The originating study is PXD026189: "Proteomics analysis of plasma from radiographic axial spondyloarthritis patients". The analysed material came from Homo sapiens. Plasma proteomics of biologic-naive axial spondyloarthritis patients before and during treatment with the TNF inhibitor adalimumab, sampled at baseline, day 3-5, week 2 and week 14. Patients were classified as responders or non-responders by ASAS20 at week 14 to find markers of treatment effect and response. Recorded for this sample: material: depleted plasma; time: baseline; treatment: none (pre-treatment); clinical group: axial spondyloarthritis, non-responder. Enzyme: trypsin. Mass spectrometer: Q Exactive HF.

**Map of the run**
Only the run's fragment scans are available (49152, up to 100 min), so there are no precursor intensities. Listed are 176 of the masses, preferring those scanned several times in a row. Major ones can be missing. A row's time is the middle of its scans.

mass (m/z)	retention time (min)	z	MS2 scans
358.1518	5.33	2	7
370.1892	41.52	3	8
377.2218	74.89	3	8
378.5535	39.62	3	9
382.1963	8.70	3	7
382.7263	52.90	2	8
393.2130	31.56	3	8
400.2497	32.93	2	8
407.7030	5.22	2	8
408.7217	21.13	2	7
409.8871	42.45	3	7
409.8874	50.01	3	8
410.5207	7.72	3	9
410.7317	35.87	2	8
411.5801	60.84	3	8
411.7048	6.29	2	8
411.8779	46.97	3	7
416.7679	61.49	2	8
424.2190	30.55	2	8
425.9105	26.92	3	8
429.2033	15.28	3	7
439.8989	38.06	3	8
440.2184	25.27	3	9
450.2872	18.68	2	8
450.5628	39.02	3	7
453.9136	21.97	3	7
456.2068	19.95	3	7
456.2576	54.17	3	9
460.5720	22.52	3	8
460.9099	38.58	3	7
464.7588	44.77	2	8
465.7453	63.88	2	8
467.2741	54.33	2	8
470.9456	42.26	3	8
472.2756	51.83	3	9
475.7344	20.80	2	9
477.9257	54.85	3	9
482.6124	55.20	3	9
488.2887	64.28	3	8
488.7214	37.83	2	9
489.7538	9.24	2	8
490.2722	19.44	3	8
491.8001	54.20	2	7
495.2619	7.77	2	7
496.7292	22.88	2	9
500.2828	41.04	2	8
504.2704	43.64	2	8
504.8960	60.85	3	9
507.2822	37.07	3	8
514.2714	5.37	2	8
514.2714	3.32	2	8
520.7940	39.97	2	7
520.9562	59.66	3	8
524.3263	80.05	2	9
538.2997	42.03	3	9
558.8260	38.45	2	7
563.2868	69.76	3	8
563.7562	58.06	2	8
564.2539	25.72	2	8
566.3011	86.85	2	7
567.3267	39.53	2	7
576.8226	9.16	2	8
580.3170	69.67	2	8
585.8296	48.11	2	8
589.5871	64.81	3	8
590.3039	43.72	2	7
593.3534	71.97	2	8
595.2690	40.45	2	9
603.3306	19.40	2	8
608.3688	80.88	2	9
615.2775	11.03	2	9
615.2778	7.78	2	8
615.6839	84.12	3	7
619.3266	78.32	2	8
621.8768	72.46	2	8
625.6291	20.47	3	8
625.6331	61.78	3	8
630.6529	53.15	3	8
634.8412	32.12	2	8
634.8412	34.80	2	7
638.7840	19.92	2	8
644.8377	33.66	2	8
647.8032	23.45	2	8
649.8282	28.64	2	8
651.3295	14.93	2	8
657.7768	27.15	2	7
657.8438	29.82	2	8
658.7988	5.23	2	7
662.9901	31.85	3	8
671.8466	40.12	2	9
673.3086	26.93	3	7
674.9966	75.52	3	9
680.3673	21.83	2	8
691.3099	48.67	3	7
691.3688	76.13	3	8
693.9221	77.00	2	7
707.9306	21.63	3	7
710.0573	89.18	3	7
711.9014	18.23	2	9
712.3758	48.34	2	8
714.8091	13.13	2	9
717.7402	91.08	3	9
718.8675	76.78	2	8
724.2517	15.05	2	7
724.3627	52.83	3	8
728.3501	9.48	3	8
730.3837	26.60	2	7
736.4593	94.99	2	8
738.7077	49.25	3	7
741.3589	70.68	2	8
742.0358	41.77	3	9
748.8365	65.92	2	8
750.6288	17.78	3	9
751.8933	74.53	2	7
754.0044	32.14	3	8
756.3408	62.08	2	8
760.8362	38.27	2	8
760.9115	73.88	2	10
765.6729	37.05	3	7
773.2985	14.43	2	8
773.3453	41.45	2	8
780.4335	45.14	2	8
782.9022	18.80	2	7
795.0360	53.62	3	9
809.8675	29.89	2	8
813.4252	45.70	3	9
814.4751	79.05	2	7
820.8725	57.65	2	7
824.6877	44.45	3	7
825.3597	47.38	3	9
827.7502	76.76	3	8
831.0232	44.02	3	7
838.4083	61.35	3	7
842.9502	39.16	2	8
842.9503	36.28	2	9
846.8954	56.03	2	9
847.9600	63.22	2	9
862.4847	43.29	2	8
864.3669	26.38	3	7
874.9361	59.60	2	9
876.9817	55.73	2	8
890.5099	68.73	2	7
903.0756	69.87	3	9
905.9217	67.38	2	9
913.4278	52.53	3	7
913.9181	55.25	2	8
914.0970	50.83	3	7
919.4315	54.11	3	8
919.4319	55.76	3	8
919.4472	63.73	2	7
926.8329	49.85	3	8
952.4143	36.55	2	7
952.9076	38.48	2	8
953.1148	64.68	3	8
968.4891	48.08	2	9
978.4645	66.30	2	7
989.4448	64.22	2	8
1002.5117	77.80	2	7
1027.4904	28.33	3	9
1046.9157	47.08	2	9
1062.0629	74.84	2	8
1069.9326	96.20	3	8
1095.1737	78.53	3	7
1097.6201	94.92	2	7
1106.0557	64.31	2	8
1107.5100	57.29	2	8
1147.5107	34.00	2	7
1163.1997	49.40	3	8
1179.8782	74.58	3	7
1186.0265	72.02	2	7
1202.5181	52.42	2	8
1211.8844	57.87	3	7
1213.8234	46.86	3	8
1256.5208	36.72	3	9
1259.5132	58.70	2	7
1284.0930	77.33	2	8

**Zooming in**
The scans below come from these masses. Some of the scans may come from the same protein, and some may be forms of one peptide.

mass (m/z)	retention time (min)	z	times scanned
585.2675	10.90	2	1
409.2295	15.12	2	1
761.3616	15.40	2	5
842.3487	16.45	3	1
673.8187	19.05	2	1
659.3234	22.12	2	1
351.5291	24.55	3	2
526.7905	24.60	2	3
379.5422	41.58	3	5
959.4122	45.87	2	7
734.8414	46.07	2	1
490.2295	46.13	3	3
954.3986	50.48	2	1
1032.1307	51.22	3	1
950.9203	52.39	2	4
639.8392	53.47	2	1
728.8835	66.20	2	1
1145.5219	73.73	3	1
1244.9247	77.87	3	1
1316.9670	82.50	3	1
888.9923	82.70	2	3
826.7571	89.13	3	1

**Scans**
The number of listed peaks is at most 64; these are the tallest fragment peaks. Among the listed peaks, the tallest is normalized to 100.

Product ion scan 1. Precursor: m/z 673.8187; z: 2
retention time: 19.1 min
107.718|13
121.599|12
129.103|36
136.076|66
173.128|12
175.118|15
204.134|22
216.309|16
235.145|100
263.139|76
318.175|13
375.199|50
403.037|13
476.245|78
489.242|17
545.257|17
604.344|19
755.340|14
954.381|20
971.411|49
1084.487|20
First choice: VYLSEC[+47.9847]KTGNGK, 90%
Annotated peaks: 129.103 (y(1)-H2O), 136.076 (immonium Y), 204.134 (y(2)), 235.145 (a(2)), 263.139 (b(2)), 318.175 (y(3)), 375.199 (y(4)), 476.245 (y(5)), 604.344 (y(6)), 755.340 (y(7)), 954.381 (y(9)-NH3), 971.411 (y(9)), 1084.487 (y(10))

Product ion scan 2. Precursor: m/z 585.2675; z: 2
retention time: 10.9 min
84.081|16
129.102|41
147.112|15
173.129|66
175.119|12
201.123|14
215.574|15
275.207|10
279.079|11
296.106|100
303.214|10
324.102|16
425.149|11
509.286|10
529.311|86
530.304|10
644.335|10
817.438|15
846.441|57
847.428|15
First choice: C[+57.0215]YTTDPEKR, 99%
Annotated peaks: 84.081 (immonium K-NH3), 175.119 (y(1)), 296.106 (a(2)), 303.214 (y(2)), 324.102 (b(2)), 425.149 (b(3)), 529.311 (y(4)), 644.335 (y(5)), 846.441 (y(7))

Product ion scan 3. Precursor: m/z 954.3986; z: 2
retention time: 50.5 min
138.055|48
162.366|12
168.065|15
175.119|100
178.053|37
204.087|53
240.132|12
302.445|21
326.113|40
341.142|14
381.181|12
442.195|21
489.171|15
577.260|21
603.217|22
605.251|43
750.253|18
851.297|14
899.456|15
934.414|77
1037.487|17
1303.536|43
First choice: TPENYPNAGLTM[+15.9949]NYC[+47.9847]R, 90%
Annotated peaks: 175.119 (y(1)), 326.113 (y(2)), 341.142 (int(PEN)), 442.195 (b(4)), 489.171 (y(3)), 577.260 (a(5)), 603.217 (y(4)), 605.251 (b(5)), 750.253 (y(5)), 851.297 (y(6)), 1303.536 (y(11))

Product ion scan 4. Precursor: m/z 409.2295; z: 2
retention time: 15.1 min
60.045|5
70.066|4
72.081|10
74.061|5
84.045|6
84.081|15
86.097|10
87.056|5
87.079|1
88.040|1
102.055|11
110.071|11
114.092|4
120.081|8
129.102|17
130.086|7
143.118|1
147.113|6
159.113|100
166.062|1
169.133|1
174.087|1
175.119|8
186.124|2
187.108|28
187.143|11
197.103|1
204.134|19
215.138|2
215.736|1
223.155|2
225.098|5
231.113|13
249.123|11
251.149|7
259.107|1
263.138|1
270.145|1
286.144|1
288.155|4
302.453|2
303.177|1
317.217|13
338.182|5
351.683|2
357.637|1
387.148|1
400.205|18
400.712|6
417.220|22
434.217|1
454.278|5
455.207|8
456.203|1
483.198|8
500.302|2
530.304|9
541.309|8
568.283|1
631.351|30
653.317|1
First choice: SVTLNQR, 98%
Annotated peaks: 60.045 (a(1)), 72.081 (immonium V), 74.061 (immonium T), 84.045 (immonium Q-NH3), 86.097 (immonium L/I), 87.056 (immonium N), 159.113 (a(2)), 175.119 (y(1)), 187.108 (b(2)), 187.143 (int(TL-CO)), 215.138 (int(TL)), 270.145 (b(3)-H2O), 288.155 (b(3)), 303.177 (y(2)), 400.712 (precursor-NH3++), 417.220 (y(3)), 530.304 (y(4)), 631.351 (y(5))

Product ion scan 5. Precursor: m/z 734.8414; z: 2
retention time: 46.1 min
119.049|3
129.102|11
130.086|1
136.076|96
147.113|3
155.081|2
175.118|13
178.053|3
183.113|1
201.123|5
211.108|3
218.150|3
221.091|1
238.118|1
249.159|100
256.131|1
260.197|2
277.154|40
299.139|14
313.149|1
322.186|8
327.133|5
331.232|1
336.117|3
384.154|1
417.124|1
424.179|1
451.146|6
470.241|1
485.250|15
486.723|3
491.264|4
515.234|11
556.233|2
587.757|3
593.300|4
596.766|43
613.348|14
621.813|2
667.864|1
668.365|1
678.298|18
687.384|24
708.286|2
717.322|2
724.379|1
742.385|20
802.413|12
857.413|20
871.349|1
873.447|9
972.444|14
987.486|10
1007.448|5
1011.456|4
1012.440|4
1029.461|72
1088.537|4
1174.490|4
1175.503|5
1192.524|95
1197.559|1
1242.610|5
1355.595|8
First choice: LYYGDDEKYFR, 99%
Annotated peaks: 136.076 (immonium Y), 175.118 (y(1)), 221.091 (int(YG)), 249.159 (a(2)), 277.154 (b(2)), 299.139 (int(YY-CO)), 322.186 (y(2)), 327.133 (int(YY)), 336.117 (int(YGD)), 384.154 (int(YYG)), 417.124 (int(GDDE)), 451.146 (int(YGDD)), 485.250 (y(3)), 486.723 (y(7)++), 515.234 (y(8)++), 587.757 (y(9)-H2O++), 596.766 (y(9)++), 613.348 (y(4)), 678.298 (y(10)++), 724.379 (y(5)-H2O), 742.385 (y(5)), 857.413 (y(6)), 972.444 (y(7)), 1011.456 (y(8)-H2O), 1012.440 (y(8)-NH3), 1029.461 (y(8)), 1175.503 (y(9)-NH3), 1192.524 (y(9)), 1355.595 (y(10))

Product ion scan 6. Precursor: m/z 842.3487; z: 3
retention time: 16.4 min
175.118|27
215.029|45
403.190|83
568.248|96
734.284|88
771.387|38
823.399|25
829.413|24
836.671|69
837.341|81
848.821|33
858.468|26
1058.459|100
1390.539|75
First choice: RLLC[+57.0215]NGDNDC[+57.0215]GDQSDEANC[+57.0215]RR, 90%
Annotated peaks: 175.118 (y(1)), 403.190 (y(6)++), 568.248 (y(9)++), 734.284 (y(12)++), 829.413 (b(7)), 836.671 (precursor-NH3+++), 848.821 (y(14)++), 1058.459 (b(9)), 1390.539 (b(12))

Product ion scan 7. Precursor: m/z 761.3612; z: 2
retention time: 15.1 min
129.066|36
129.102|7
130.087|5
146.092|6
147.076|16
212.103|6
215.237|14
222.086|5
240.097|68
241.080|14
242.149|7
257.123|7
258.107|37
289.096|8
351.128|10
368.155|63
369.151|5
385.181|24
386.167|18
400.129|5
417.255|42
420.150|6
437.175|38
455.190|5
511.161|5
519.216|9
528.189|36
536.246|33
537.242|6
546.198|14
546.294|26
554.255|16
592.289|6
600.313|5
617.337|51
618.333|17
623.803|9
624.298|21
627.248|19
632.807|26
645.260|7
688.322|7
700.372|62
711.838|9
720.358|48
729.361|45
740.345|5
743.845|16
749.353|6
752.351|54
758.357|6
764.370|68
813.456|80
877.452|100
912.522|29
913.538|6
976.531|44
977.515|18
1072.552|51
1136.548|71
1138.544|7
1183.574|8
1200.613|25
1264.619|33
First choice: EQQC[+57.0215]VIM[+15.9949]AENRK, 99%
Annotated peaks: 129.102 (y(1)-H2O), 130.087 (y(1)-NH3), 240.097 (b(2)-H2O), 241.080 (b(2)-NH3), 257.123 (int(QQ)), 258.107 (b(2)), 289.096 (int(QC[+57.0215])), 368.155 (b(3)-H2O), 386.167 (b(3)), 417.255 (y(3)), 528.189 (b(4)-H2O), 546.198 (b(4)), 546.294 (y(4)), 600.313 (y(5)-NH3), 617.337 (y(5)), 623.803 (y(10)-H2O++), 624.298 (y(10)-NH3++), 627.248 (b(5)-H2O), 632.807 (y(10)++), 645.260 (b(5)), 688.322 (b(11)++), 700.372 (y(6)-CH4SO), 729.361 (precursor-CH4SO++), 740.345 (b(6)-H2O), 752.351 (precursor-H2O++), 758.357 (b(6)), 764.370 (y(6)), 813.456 (y(7)-CH4SO), 877.452 (y(7)), 912.522 (y(8)-CH4SO), 976.531 (y(8)), 1072.552 (y(9)-CH4SO), 1136.548 (y(9)), 1200.613 (y(10)-CH4SO), 1264.619 (y(10))

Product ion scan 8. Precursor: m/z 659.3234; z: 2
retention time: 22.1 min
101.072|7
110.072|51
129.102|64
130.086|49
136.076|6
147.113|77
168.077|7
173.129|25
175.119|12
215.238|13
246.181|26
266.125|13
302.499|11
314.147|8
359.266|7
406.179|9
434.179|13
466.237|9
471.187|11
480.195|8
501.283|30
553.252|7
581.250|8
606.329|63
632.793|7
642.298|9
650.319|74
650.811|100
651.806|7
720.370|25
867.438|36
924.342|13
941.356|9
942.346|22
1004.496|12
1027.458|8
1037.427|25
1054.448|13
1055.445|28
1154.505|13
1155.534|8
First choice: QGQHFC[+57.0215]GGSLVK, 99%
Annotated peaks: 101.072 (a(1)), 110.072 (immonium H), 129.102 (y(1)-H2O), 130.086 (y(1)-NH3), 147.113 (y(1)), 168.077 (b(2)-H2O), 246.181 (y(2)), 266.125 (int(QH)), 314.147 (b(3)), 359.266 (y(3)), 434.179 (b(4)-NH3), 471.187 (b(9)-H2O++), 480.195 (b(9)++), 581.250 (b(5)-NH3), 650.319 (precursor-H2O++), 650.811 (precursor-NH3++), 720.370 (y(7)), 867.438 (y(8)), 942.346 (b(9)-NH3), 1004.496 (y(9)), 1054.448 (b(10)-H2O), 1055.445 (b(10)-NH3), 1154.505 (b(11)-NH3)

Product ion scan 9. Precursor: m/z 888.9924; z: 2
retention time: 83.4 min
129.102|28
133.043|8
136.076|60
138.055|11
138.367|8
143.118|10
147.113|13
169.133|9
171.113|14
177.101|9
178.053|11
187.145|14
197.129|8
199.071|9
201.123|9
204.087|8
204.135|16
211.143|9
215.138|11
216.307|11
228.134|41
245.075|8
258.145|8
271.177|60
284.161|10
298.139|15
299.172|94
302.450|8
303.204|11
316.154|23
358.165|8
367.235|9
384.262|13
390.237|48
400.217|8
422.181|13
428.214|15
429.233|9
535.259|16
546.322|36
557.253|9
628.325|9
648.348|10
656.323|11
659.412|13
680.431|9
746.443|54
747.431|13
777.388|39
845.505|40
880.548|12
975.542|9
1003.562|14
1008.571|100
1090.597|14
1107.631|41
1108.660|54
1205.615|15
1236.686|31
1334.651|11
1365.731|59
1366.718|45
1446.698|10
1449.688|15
First choice: IGGAIEEVYVSLGVSVGK, 99%
Annotated peaks: 129.102 (y(1)-H2O), 136.076 (immonium Y), 143.118 (a(2)), 147.113 (y(1)), 171.113 (b(2)), 201.123 (int(SL)), 204.135 (y(2)), 228.134 (b(3)), 258.145 (int(SLG)), 271.177 (a(4)), 299.172 (b(4)), 303.204 (y(3)), 358.165 (int(EEV)), 390.237 (y(4)), 546.322 (y(6)), 659.412 (y(7)), 746.443 (y(8)), 845.505 (y(9)), 1008.571 (y(10)), 1107.631 (y(11)), 1236.686 (y(12)), 1365.731 (y(13))

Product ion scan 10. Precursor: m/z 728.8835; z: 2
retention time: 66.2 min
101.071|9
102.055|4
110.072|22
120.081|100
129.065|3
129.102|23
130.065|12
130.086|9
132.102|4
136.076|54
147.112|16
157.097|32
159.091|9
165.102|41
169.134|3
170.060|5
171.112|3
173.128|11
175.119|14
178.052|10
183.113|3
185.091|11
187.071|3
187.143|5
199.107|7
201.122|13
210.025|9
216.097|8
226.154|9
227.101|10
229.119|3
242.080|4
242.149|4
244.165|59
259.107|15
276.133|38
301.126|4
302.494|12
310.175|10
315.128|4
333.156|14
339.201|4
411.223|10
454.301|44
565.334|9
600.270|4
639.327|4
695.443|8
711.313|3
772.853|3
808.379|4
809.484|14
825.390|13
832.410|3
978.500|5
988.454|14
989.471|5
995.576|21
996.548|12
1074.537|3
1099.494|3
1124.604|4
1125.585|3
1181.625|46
First choice: FQGEWNLQPLPK, 99%
Annotated peaks: 101.071 (immonium Q), 102.055 (immonium E), 120.081 (immonium F), 129.102 (y(1)-H2O), 130.086 (y(1)-NH3), 147.112 (y(1)), 159.091 (immonium W), 187.071 (int(GE)), 226.154 (y(2)-H2O), 242.149 (int(LQ)), 244.165 (y(2)), 259.107 (b(2)-NH3), 276.133 (b(2)), 301.126 (int(WN)), 315.128 (int(QGE)), 333.156 (b(3)), 339.201 (int(LQP)), 454.301 (y(4)), 565.334 (y(5)-NH3), 695.443 (y(6)), 809.484 (y(7)), 995.576 (y(8)), 1124.604 (y(9)), 1181.625 (y(10))

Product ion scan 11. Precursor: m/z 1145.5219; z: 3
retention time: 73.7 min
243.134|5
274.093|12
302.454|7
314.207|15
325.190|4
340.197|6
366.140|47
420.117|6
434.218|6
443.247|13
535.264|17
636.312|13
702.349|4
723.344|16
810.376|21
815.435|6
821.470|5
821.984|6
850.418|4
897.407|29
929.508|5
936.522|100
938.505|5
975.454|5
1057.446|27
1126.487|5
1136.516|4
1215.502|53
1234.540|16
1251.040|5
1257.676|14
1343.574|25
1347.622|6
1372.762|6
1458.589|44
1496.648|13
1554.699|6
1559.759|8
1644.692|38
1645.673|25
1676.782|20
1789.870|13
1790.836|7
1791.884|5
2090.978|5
First choice: SLLQ[+0.9840]PNKFGGTIC[+57.0215]SGDIWDQASC[+57.0215]SSSTTC[+57.0215]VR isolated at M+1, 90%
Annotated peaks: 243.134 (int(LQ[+0.9840])), 314.207 (b(3)), 340.197 (int(PNK)), 420.117 (int(C[+57.0215]SGD)), 434.218 (y(3)), 443.247 (b(4)), 535.264 (y(4)), 636.312 (y(5)), 723.344 (y(6)), 810.376 (y(7)), 897.407 (y(8)), 929.508 (b(8)), 1057.446 (y(9)), 1215.502 (y(11)), 1257.676 (b(12)), 1343.574 (y(12)), 1458.589 (y(13)), 1676.782 (b(16)), 1789.870 (b(17)), 2090.978 (b(19))

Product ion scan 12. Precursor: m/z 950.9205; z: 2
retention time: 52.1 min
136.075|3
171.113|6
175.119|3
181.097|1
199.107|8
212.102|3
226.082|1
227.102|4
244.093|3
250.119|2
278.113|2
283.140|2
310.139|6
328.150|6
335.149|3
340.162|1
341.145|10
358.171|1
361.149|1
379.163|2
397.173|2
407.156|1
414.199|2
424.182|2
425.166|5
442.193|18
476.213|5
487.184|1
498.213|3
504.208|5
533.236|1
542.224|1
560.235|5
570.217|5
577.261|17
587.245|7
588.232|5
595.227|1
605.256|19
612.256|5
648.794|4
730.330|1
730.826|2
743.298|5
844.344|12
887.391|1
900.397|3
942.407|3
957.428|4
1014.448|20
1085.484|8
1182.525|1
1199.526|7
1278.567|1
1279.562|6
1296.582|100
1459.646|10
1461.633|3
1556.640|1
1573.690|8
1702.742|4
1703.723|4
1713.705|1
Relative to scan 3, the neutral mass is about 6.96 Da lighter. The peaks in common include scan 3's b(4), b(5) and y(1). Shifted by that mass: that scan's y(5) to 743.298, y(6) to 844.344, y(11) to 1296.582.
First choice: TPENYPNAGLTMNYC[+57.0215]R, 99%
Annotated peaks: 136.075 (immonium Y), 171.113 (a(2)), 175.119 (y(1)), 181.097 (b(2)-H2O), 199.107 (b(2)), 212.102 (int(PN)), 226.082 (int(EN-H2O)), 227.102 (int(PE)), 244.093 (int(EN)), 250.119 (int(NY-CO)), 278.113 (int(NY)), 283.140 (int(PNA)), 310.139 (b(3)-H2O), 328.150 (b(3)), 335.149 (y(2)), 340.162 (int(PNAG)), 341.145 (int(PEN)), 407.156 (int(ENY)), 414.199 (a(4)), 424.182 (b(4)-H2O), 425.166 (b(4)-NH3), 442.193 (b(4)), 498.213 (y(3)), 504.208 (int(PENY)), 577.261 (a(5)), 587.245 (b(5)-H2O), 588.232 (b(5)-NH3), 595.227 (y(4)-NH3), 605.256 (b(5)), 612.256 (y(4)), 648.794 (y(11)++), 730.330 (y(12)++), 730.826 (y(12)++ M+1), 743.298 (y(5)), 844.344 (y(6)), 887.391 (b(8)), 900.397 (y(15)++), 942.407 (precursor-NH3++), 957.428 (y(7)), 1014.448 (y(8)), 1085.484 (y(9)), 1199.526 (y(10)), 1278.567 (y(11)-H2O), 1279.562 (y(11)-NH3), 1296.582 (y(11)), 1459.646 (y(12)), 1573.690 (y(13)), 1702.742 (y(14))

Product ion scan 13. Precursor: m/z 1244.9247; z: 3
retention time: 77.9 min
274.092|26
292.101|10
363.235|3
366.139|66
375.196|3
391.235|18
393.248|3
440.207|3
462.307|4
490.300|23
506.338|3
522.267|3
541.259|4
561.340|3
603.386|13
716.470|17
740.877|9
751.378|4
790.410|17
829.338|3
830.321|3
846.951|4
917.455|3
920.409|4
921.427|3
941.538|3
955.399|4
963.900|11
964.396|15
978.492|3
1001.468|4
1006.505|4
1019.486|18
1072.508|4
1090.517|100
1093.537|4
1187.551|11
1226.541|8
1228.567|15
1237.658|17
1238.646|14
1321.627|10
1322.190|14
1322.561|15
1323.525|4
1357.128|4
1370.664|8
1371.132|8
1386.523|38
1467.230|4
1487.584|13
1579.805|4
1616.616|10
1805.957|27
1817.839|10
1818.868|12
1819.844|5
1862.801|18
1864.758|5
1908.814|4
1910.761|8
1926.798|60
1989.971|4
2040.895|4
First choice: KC[+57.0215]SGTEASVVAPPPVVLLPDVETPSEEDC[+57.0215]M[+15.9949]FGNGK, 90%
Annotated peaks: 375.196 (y(4)), 391.235 (int(PPPV)), 393.248 (int(PPVV)), 490.300 (int(PPPVV)), 522.267 (y(5)), 603.386 (int(PPPVVL)), 740.877 (b(15)++), 790.410 (b(16)++), 829.338 (y(7)), 846.951 (b(17)++), 920.409 (b(9)), 964.396 (y(17)++), 1001.468 (b(10)-H2O), 1019.486 (b(10)), 1072.508 (b(11)-H2O), 1090.517 (b(11)), 1187.551 (b(12)), 1386.523 (y(12)), 1487.584 (y(13)), 1579.805 (b(16)), 1616.616 (y(14)), 1805.957 (b(18)), 1910.761 (y(17)-NH3)

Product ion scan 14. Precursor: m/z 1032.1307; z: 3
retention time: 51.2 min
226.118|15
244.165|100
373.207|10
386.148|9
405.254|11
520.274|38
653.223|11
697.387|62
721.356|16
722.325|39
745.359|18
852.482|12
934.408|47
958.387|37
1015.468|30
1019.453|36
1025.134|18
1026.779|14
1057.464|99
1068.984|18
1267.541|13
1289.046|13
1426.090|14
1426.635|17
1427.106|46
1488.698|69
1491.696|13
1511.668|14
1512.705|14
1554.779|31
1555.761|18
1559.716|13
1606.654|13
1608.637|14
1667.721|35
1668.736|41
First choice: not identified

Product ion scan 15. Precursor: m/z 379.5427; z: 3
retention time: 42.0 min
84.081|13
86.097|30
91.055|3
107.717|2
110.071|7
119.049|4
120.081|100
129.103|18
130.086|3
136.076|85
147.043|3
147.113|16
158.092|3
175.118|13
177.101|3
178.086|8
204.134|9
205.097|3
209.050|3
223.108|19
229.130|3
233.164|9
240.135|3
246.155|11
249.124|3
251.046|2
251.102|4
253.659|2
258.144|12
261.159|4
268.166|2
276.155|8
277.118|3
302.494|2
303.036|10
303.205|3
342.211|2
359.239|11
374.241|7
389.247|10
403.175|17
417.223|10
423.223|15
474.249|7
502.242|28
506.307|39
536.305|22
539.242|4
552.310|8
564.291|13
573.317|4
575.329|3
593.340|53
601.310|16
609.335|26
First choice: MRDVVLFEK, 99%
Annotated peaks: 84.081 (immonium K-NH3), 86.097 (immonium L/I), 120.081 (immonium F), 129.103 (y(1)-H2O), 130.086 (y(1)-NH3), 147.113 (y(1)), 258.144 (y(2)-H2O), 276.155 (y(2)), 403.175 (b(3)), 423.223 (y(3)), 474.249 (a(4)), 502.242 (b(4)), 536.305 (y(4)), 573.317 (a(5)), 601.310 (b(5))

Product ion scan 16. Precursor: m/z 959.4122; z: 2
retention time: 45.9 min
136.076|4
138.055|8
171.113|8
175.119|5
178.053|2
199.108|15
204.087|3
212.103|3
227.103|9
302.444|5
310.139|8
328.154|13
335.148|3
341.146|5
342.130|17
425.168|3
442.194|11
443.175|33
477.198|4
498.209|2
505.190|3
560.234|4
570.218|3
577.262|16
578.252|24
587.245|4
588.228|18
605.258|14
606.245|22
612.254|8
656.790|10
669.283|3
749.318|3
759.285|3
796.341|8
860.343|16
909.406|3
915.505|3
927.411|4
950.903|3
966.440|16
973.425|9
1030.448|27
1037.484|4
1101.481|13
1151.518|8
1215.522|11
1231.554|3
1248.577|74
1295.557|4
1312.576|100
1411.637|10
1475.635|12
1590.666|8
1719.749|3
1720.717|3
Relative to scan 12, this peptide measures about 16.98 Da heavier. The peaks in common include that scan's b(2), b(3), y(1), y(2), y(3) and y(4). Shifted by that mass: that scan's y(13) to 1590.666.
First choice: TPEN[+0.9840]YPNAGLTM[+15.9949]NYC[+57.0215]R, 70%; else TPENYPNAGLTM[+15.9949]NYC[+57.0215]R isolated at M+1, 25%
Either deamidation, or the instrument picked a heavier isotope.
Annotated peaks, assuming the first: 136.076 (immonium Y), 171.113 (a(2)), 175.119 (y(1)), 199.108 (b(2)), 212.103 (int(PN)), 227.103 (int(PE)), 310.139 (b(3)-H2O), 328.154 (b(3)), 335.148 (y(2)), 342.130 (int(PEN[+0.9840])), 425.168 (b(4)-H2O), 443.175 (b(4)), 498.209 (y(3)), 505.190 (int(PEN[+0.9840]Y)), 588.228 (b(5)-H2O), 606.245 (b(5)), 612.254 (y(4)), 656.790 (y(11)++), 759.285 (y(5)), 796.341 (y(6)-CH4SO), 860.343 (y(6)), 927.411 (precursor-CH4SO++), 950.903 (precursor-NH3++), 966.440 (y(8)-CH4SO), 973.425 (y(7)), 1030.448 (y(8)), 1037.484 (y(9)-CH4SO), 1101.481 (y(9)), 1151.518 (y(10)-CH4SO), 1215.522 (y(10)), 1248.577 (y(11)-CH4SO), 1295.557 (y(11)-NH3), 1312.576 (y(11)), 1411.637 (y(12)-CH4SO), 1475.635 (y(12)), 1590.666 (y(13))

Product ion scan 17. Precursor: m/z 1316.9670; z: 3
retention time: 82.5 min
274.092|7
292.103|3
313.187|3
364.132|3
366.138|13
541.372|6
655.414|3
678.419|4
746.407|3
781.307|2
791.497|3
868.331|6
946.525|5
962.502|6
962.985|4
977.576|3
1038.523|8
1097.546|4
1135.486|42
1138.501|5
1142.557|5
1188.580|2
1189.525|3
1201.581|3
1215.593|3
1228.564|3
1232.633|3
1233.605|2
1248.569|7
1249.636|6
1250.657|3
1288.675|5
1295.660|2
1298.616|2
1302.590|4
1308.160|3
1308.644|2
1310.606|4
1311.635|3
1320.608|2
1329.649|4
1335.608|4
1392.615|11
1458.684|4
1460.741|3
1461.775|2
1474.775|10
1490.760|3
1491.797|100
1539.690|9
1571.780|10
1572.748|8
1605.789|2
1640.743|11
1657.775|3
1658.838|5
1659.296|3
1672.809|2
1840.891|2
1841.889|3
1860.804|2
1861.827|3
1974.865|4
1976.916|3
First choice: GGASEHITTLAYQELPTADLM[+15.9949]Q[+0.9840]EWGDAVQYNPAIIK isolated at M+1, 90%
Annotated peaks: 541.372 (y(5)), 655.414 (y(6)), 946.525 (y(8)), 1038.523 (b(11)), 1201.581 (b(12)), 1228.564 (b(23)-H2O++), 1288.675 (y(12)), 1311.635 (b(13)-H2O), 1329.649 (b(13)), 1458.684 (b(14)), 1474.775 (y(13)), 1571.780 (b(15)), 1840.891 (b(18)), 1841.889 (b(18) M+1)

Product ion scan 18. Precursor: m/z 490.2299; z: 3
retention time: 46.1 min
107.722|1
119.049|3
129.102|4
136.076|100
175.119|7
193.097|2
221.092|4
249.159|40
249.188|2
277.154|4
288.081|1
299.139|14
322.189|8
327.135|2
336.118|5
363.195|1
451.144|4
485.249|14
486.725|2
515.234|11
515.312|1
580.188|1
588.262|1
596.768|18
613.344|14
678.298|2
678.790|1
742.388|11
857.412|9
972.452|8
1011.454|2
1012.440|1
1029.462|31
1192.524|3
Same neutral mass as scan 5, in a different charge state and at about the same time. The peaks in common include that scan's y(5), y(6), y(7)++, y(8), y(8)++, y(9), y(9)++ and y(10)++.
First choice: LYYGDDEKYFR, 99%
Annotated peaks: 136.076 (immonium Y), 175.119 (y(1)), 193.097 (int(YG-CO)), 221.092 (int(YG)), 249.159 (a(2)), 277.154 (b(2)), 288.081 (int(GDD)), 299.139 (int(YY-CO)), 322.189 (y(2)), 327.135 (int(YY)), 336.118 (int(YGD)), 451.144 (int(YGDD)), 485.249 (y(3)), 486.725 (y(7)++), 515.234 (y(8)++), 596.768 (y(9)++), 613.344 (y(4)), 678.298 (y(10)++), 742.388 (y(5)), 857.412 (y(6)), 1011.454 (y(8)-H2O), 1012.440 (y(8)-NH3), 1029.462 (y(8)), 1192.524 (y(9))

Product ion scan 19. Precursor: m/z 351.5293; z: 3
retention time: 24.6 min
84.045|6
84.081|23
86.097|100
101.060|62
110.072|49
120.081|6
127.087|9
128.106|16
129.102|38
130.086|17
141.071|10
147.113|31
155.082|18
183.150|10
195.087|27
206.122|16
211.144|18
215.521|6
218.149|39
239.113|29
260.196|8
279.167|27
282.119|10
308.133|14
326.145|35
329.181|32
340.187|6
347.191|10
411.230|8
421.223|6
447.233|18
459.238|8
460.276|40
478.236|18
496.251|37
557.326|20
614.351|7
First choice: HTSLGPLEAK, 99%
Annotated peaks: 84.045 (immonium E-H2O), 84.081 (immonium K-NH3), 86.097 (immonium L/I), 110.072 (immonium H), 127.087 (int(GP-CO)), 129.102 (y(1)-H2O), 130.086 (y(1)-NH3), 147.113 (y(1)), 155.082 (int(GP)), 183.150 (int(PL-CO)), 211.144 (int(PL)), 218.149 (y(2)), 239.113 (b(2)), 279.167 (y(5)++), 308.133 (b(3)-H2O), 326.145 (b(3)), 329.181 (y(3)-H2O), 340.187 (int(PLE)), 347.191 (y(3)), 421.223 (b(4)-H2O), 460.276 (y(4)), 478.236 (b(5)-H2O), 496.251 (b(5)), 557.326 (y(5)), 614.351 (y(6))

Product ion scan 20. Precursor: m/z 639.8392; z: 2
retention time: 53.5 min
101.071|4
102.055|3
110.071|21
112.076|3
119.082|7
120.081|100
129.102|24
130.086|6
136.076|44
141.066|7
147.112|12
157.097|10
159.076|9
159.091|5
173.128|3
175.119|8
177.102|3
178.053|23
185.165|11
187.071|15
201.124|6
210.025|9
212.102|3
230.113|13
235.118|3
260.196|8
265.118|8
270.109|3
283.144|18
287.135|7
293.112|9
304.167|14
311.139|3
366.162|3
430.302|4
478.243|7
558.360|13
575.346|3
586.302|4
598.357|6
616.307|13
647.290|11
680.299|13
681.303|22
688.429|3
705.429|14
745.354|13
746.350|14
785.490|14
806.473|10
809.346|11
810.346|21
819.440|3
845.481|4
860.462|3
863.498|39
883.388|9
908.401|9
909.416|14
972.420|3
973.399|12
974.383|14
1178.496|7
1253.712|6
First choice: GETQGTFGAGLLK, 99%
Annotated peaks: 101.071 (immonium Q), 102.055 (immonium E), 120.081 (immonium F), 129.102 (y(1)-H2O), 130.086 (y(1)-NH3), 147.112 (y(1)), 159.076 (a(2)), 187.071 (b(2)), 260.196 (y(2)), 270.109 (b(3)-H2O), 287.135 (int(TQG)), 430.302 (y(4)), 558.360 (y(6)), 705.429 (y(7)), 806.473 (y(8)), 845.481 (y(9)-H2O), 863.498 (y(9))

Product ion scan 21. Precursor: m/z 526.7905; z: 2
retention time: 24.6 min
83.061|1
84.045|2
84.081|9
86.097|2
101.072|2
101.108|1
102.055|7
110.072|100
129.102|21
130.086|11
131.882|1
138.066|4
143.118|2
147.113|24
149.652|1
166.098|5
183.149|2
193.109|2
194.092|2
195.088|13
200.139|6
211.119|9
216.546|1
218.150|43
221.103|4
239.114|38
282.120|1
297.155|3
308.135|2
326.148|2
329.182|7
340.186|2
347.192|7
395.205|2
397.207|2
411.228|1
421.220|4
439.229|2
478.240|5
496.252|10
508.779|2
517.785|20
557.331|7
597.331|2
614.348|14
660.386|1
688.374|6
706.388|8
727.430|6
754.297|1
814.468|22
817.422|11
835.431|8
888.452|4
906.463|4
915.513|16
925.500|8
Same neutral mass as scan 19, at another charge and at about the same time. The peaks in common include that scan's b(2), b(3), b(5), y(1), y(2), y(3), y(5) and y(6).
First choice: HTSLGPLEAK, 99%
Annotated peaks: 84.045 (immonium E-H2O), 84.081 (immonium K-NH3), 86.097 (immonium L/I), 101.108 (immonium K), 102.055 (immonium E), 110.072 (immonium H), 129.102 (y(1)-H2O), 130.086 (y(1)-NH3), 147.113 (y(1)), 200.139 (y(2)-H2O), 211.119 (a(2)), 218.150 (y(2)), 221.103 (b(2)-H2O), 239.114 (b(2)), 297.155 (b(6)++), 308.135 (b(3)-H2O), 326.148 (b(3)), 329.182 (y(3)-H2O), 340.186 (int(PLE)), 347.192 (y(3)), 397.207 (int(GPLE)), 421.220 (b(4)-H2O), 439.229 (b(4)), 478.240 (b(5)-H2O), 496.252 (b(5)), 517.785 (precursor-H2O++), 557.331 (y(5)), 614.348 (y(6)), 688.374 (b(7)-H2O), 706.388 (b(7)), 727.430 (y(7)), 814.468 (y(8)), 817.422 (b(8)-H2O), 835.431 (b(8)), 888.452 (b(9)-H2O), 906.463 (b(9)), 915.513 (y(9))

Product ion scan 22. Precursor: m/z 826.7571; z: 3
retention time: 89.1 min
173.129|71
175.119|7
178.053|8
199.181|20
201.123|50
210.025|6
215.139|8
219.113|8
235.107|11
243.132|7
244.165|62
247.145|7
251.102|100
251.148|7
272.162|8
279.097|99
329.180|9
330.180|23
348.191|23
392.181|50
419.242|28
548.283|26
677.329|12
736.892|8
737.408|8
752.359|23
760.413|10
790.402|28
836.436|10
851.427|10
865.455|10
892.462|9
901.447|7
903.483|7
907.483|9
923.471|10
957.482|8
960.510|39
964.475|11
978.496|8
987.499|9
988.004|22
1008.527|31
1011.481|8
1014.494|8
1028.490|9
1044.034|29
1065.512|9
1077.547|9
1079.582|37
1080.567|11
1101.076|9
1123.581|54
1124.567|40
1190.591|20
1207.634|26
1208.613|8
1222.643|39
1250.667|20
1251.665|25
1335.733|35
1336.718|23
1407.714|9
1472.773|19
First choice: DYLIEDGTVHLVYGILEEPFR, 99%
Annotated peaks: 173.129 (int(TV-CO)), 175.119 (y(1)), 201.123 (int(TV)), 215.139 (int(IE-CO)), 243.132 (int(IE)), 251.102 (a(2)), 251.148 (int(HL)), 279.097 (b(2)), 392.181 (b(3)), 419.242 (y(3)), 548.283 (y(4)), 677.329 (y(5)), 736.892 (y(12)++), 790.402 (y(6)), 865.455 (y(15)++), 892.462 (b(16)-H2O++), 903.483 (y(7)), 960.510 (y(8)), 978.496 (y(17)-H2O++), 987.499 (y(17)++), 1044.034 (y(18)++), 1123.581 (y(9)), 1222.643 (y(10)), 1335.733 (y(11)), 1472.773 (y(12))

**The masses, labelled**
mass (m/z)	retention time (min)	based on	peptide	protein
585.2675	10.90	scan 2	C[+57.0215]YTTDPEKR	PLG
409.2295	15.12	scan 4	SVTLNQR	MST1 (or a close relative)
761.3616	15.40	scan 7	EQQC[+57.0215]VIM[+15.9949]AENRK	PLG (or a close relative)
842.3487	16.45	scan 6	RLLC[+57.0215]NGDNDC[+57.0215]GDQSDEANC[+57.0215]RR	C8B
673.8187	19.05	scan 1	VYLSEC[+47.9847]KTGNGK	PLG
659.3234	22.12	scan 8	QGQHFC[+57.0215]GGSLVK	MST1
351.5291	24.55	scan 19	HTSLGPLEAK	C8A
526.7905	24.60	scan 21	HTSLGPLEAK	C8A
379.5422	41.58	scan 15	MRDVVLFEK	PLG (or a close relative)
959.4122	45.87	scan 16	TPEN[+0.9840]YPNAGLTM[+15.9949]NYC[+57.0215]R (uncertain)	PLG
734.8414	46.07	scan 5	LYYGDDEKYFR	C8A
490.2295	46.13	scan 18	LYYGDDEKYFR	C8A
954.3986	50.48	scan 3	TPENYPNAGLTM[+15.9949]NYC[+47.9847]R	PLG
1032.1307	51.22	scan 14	unknown	-
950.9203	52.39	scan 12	TPENYPNAGLTMNYC[+57.0215]R	PLG
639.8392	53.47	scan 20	GETQGTFGAGLLK	PLG
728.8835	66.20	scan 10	FQGEWNLQPLPK	DBH
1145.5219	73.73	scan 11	SLLQ[+0.9840]PNKFGGTIC[+57.0215]SGDIWDQASC[+57.0215]SSSTTC[+57.0215]VR isolated at M+1	C8A
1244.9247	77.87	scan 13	KC[+57.0215]SGTEASVVAPPPVVLLPDVETPSEEDC[+57.0215]M[+15.9949]FGNGK	PLG
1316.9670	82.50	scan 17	GGASEHITTLAYQELPTADLM[+15.9949]Q[+0.9840]EWGDAVQYNPAIIK isolated at M+1	C8B
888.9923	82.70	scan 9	IGGAIEEVYVSLGVSVGK	C8B
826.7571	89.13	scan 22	DYLIEDGTVHLVYGILEEPFR	DBH

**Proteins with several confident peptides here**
- Scans 1, 2, 3, 7, 12, 13, 15, 16 and 20: 7 peptides of Plasminogen (PLG, P00747). These scans cover residues 70-81, 88-96, 98-109, 164-172, 412-427, 453-487 and 705-717 of its 810 residues. 2 of the peptides could also come from a close relative.
- Scans 4 and 8: 2 peptides of Hepatocyte growth factor-like protein (MST1, P26927). These scans cover residues 502-513 and 577-583 of its 711 residues. 1 of the peptides could also come from a close relative.
- Scans 5, 11, 18, 19 and 21: 3 peptides of Complement component C8 alpha chain (C8A, P07357). These scans cover residues 62-92, 197-207 and 470-479 of its 584 residues.
- Scans 6, 9 and 17: 3 peptides of Complement component C8 beta chain (C8B, P07358). These scans cover residues 137-157, 385-402 and 429-464 of its 591 residues.
- Scans 10 and 22: 2 peptides of Dopamine beta-hydroxylase (DBH, P09172). These scans cover residues 158-178 and 573-584 of its 617 residues.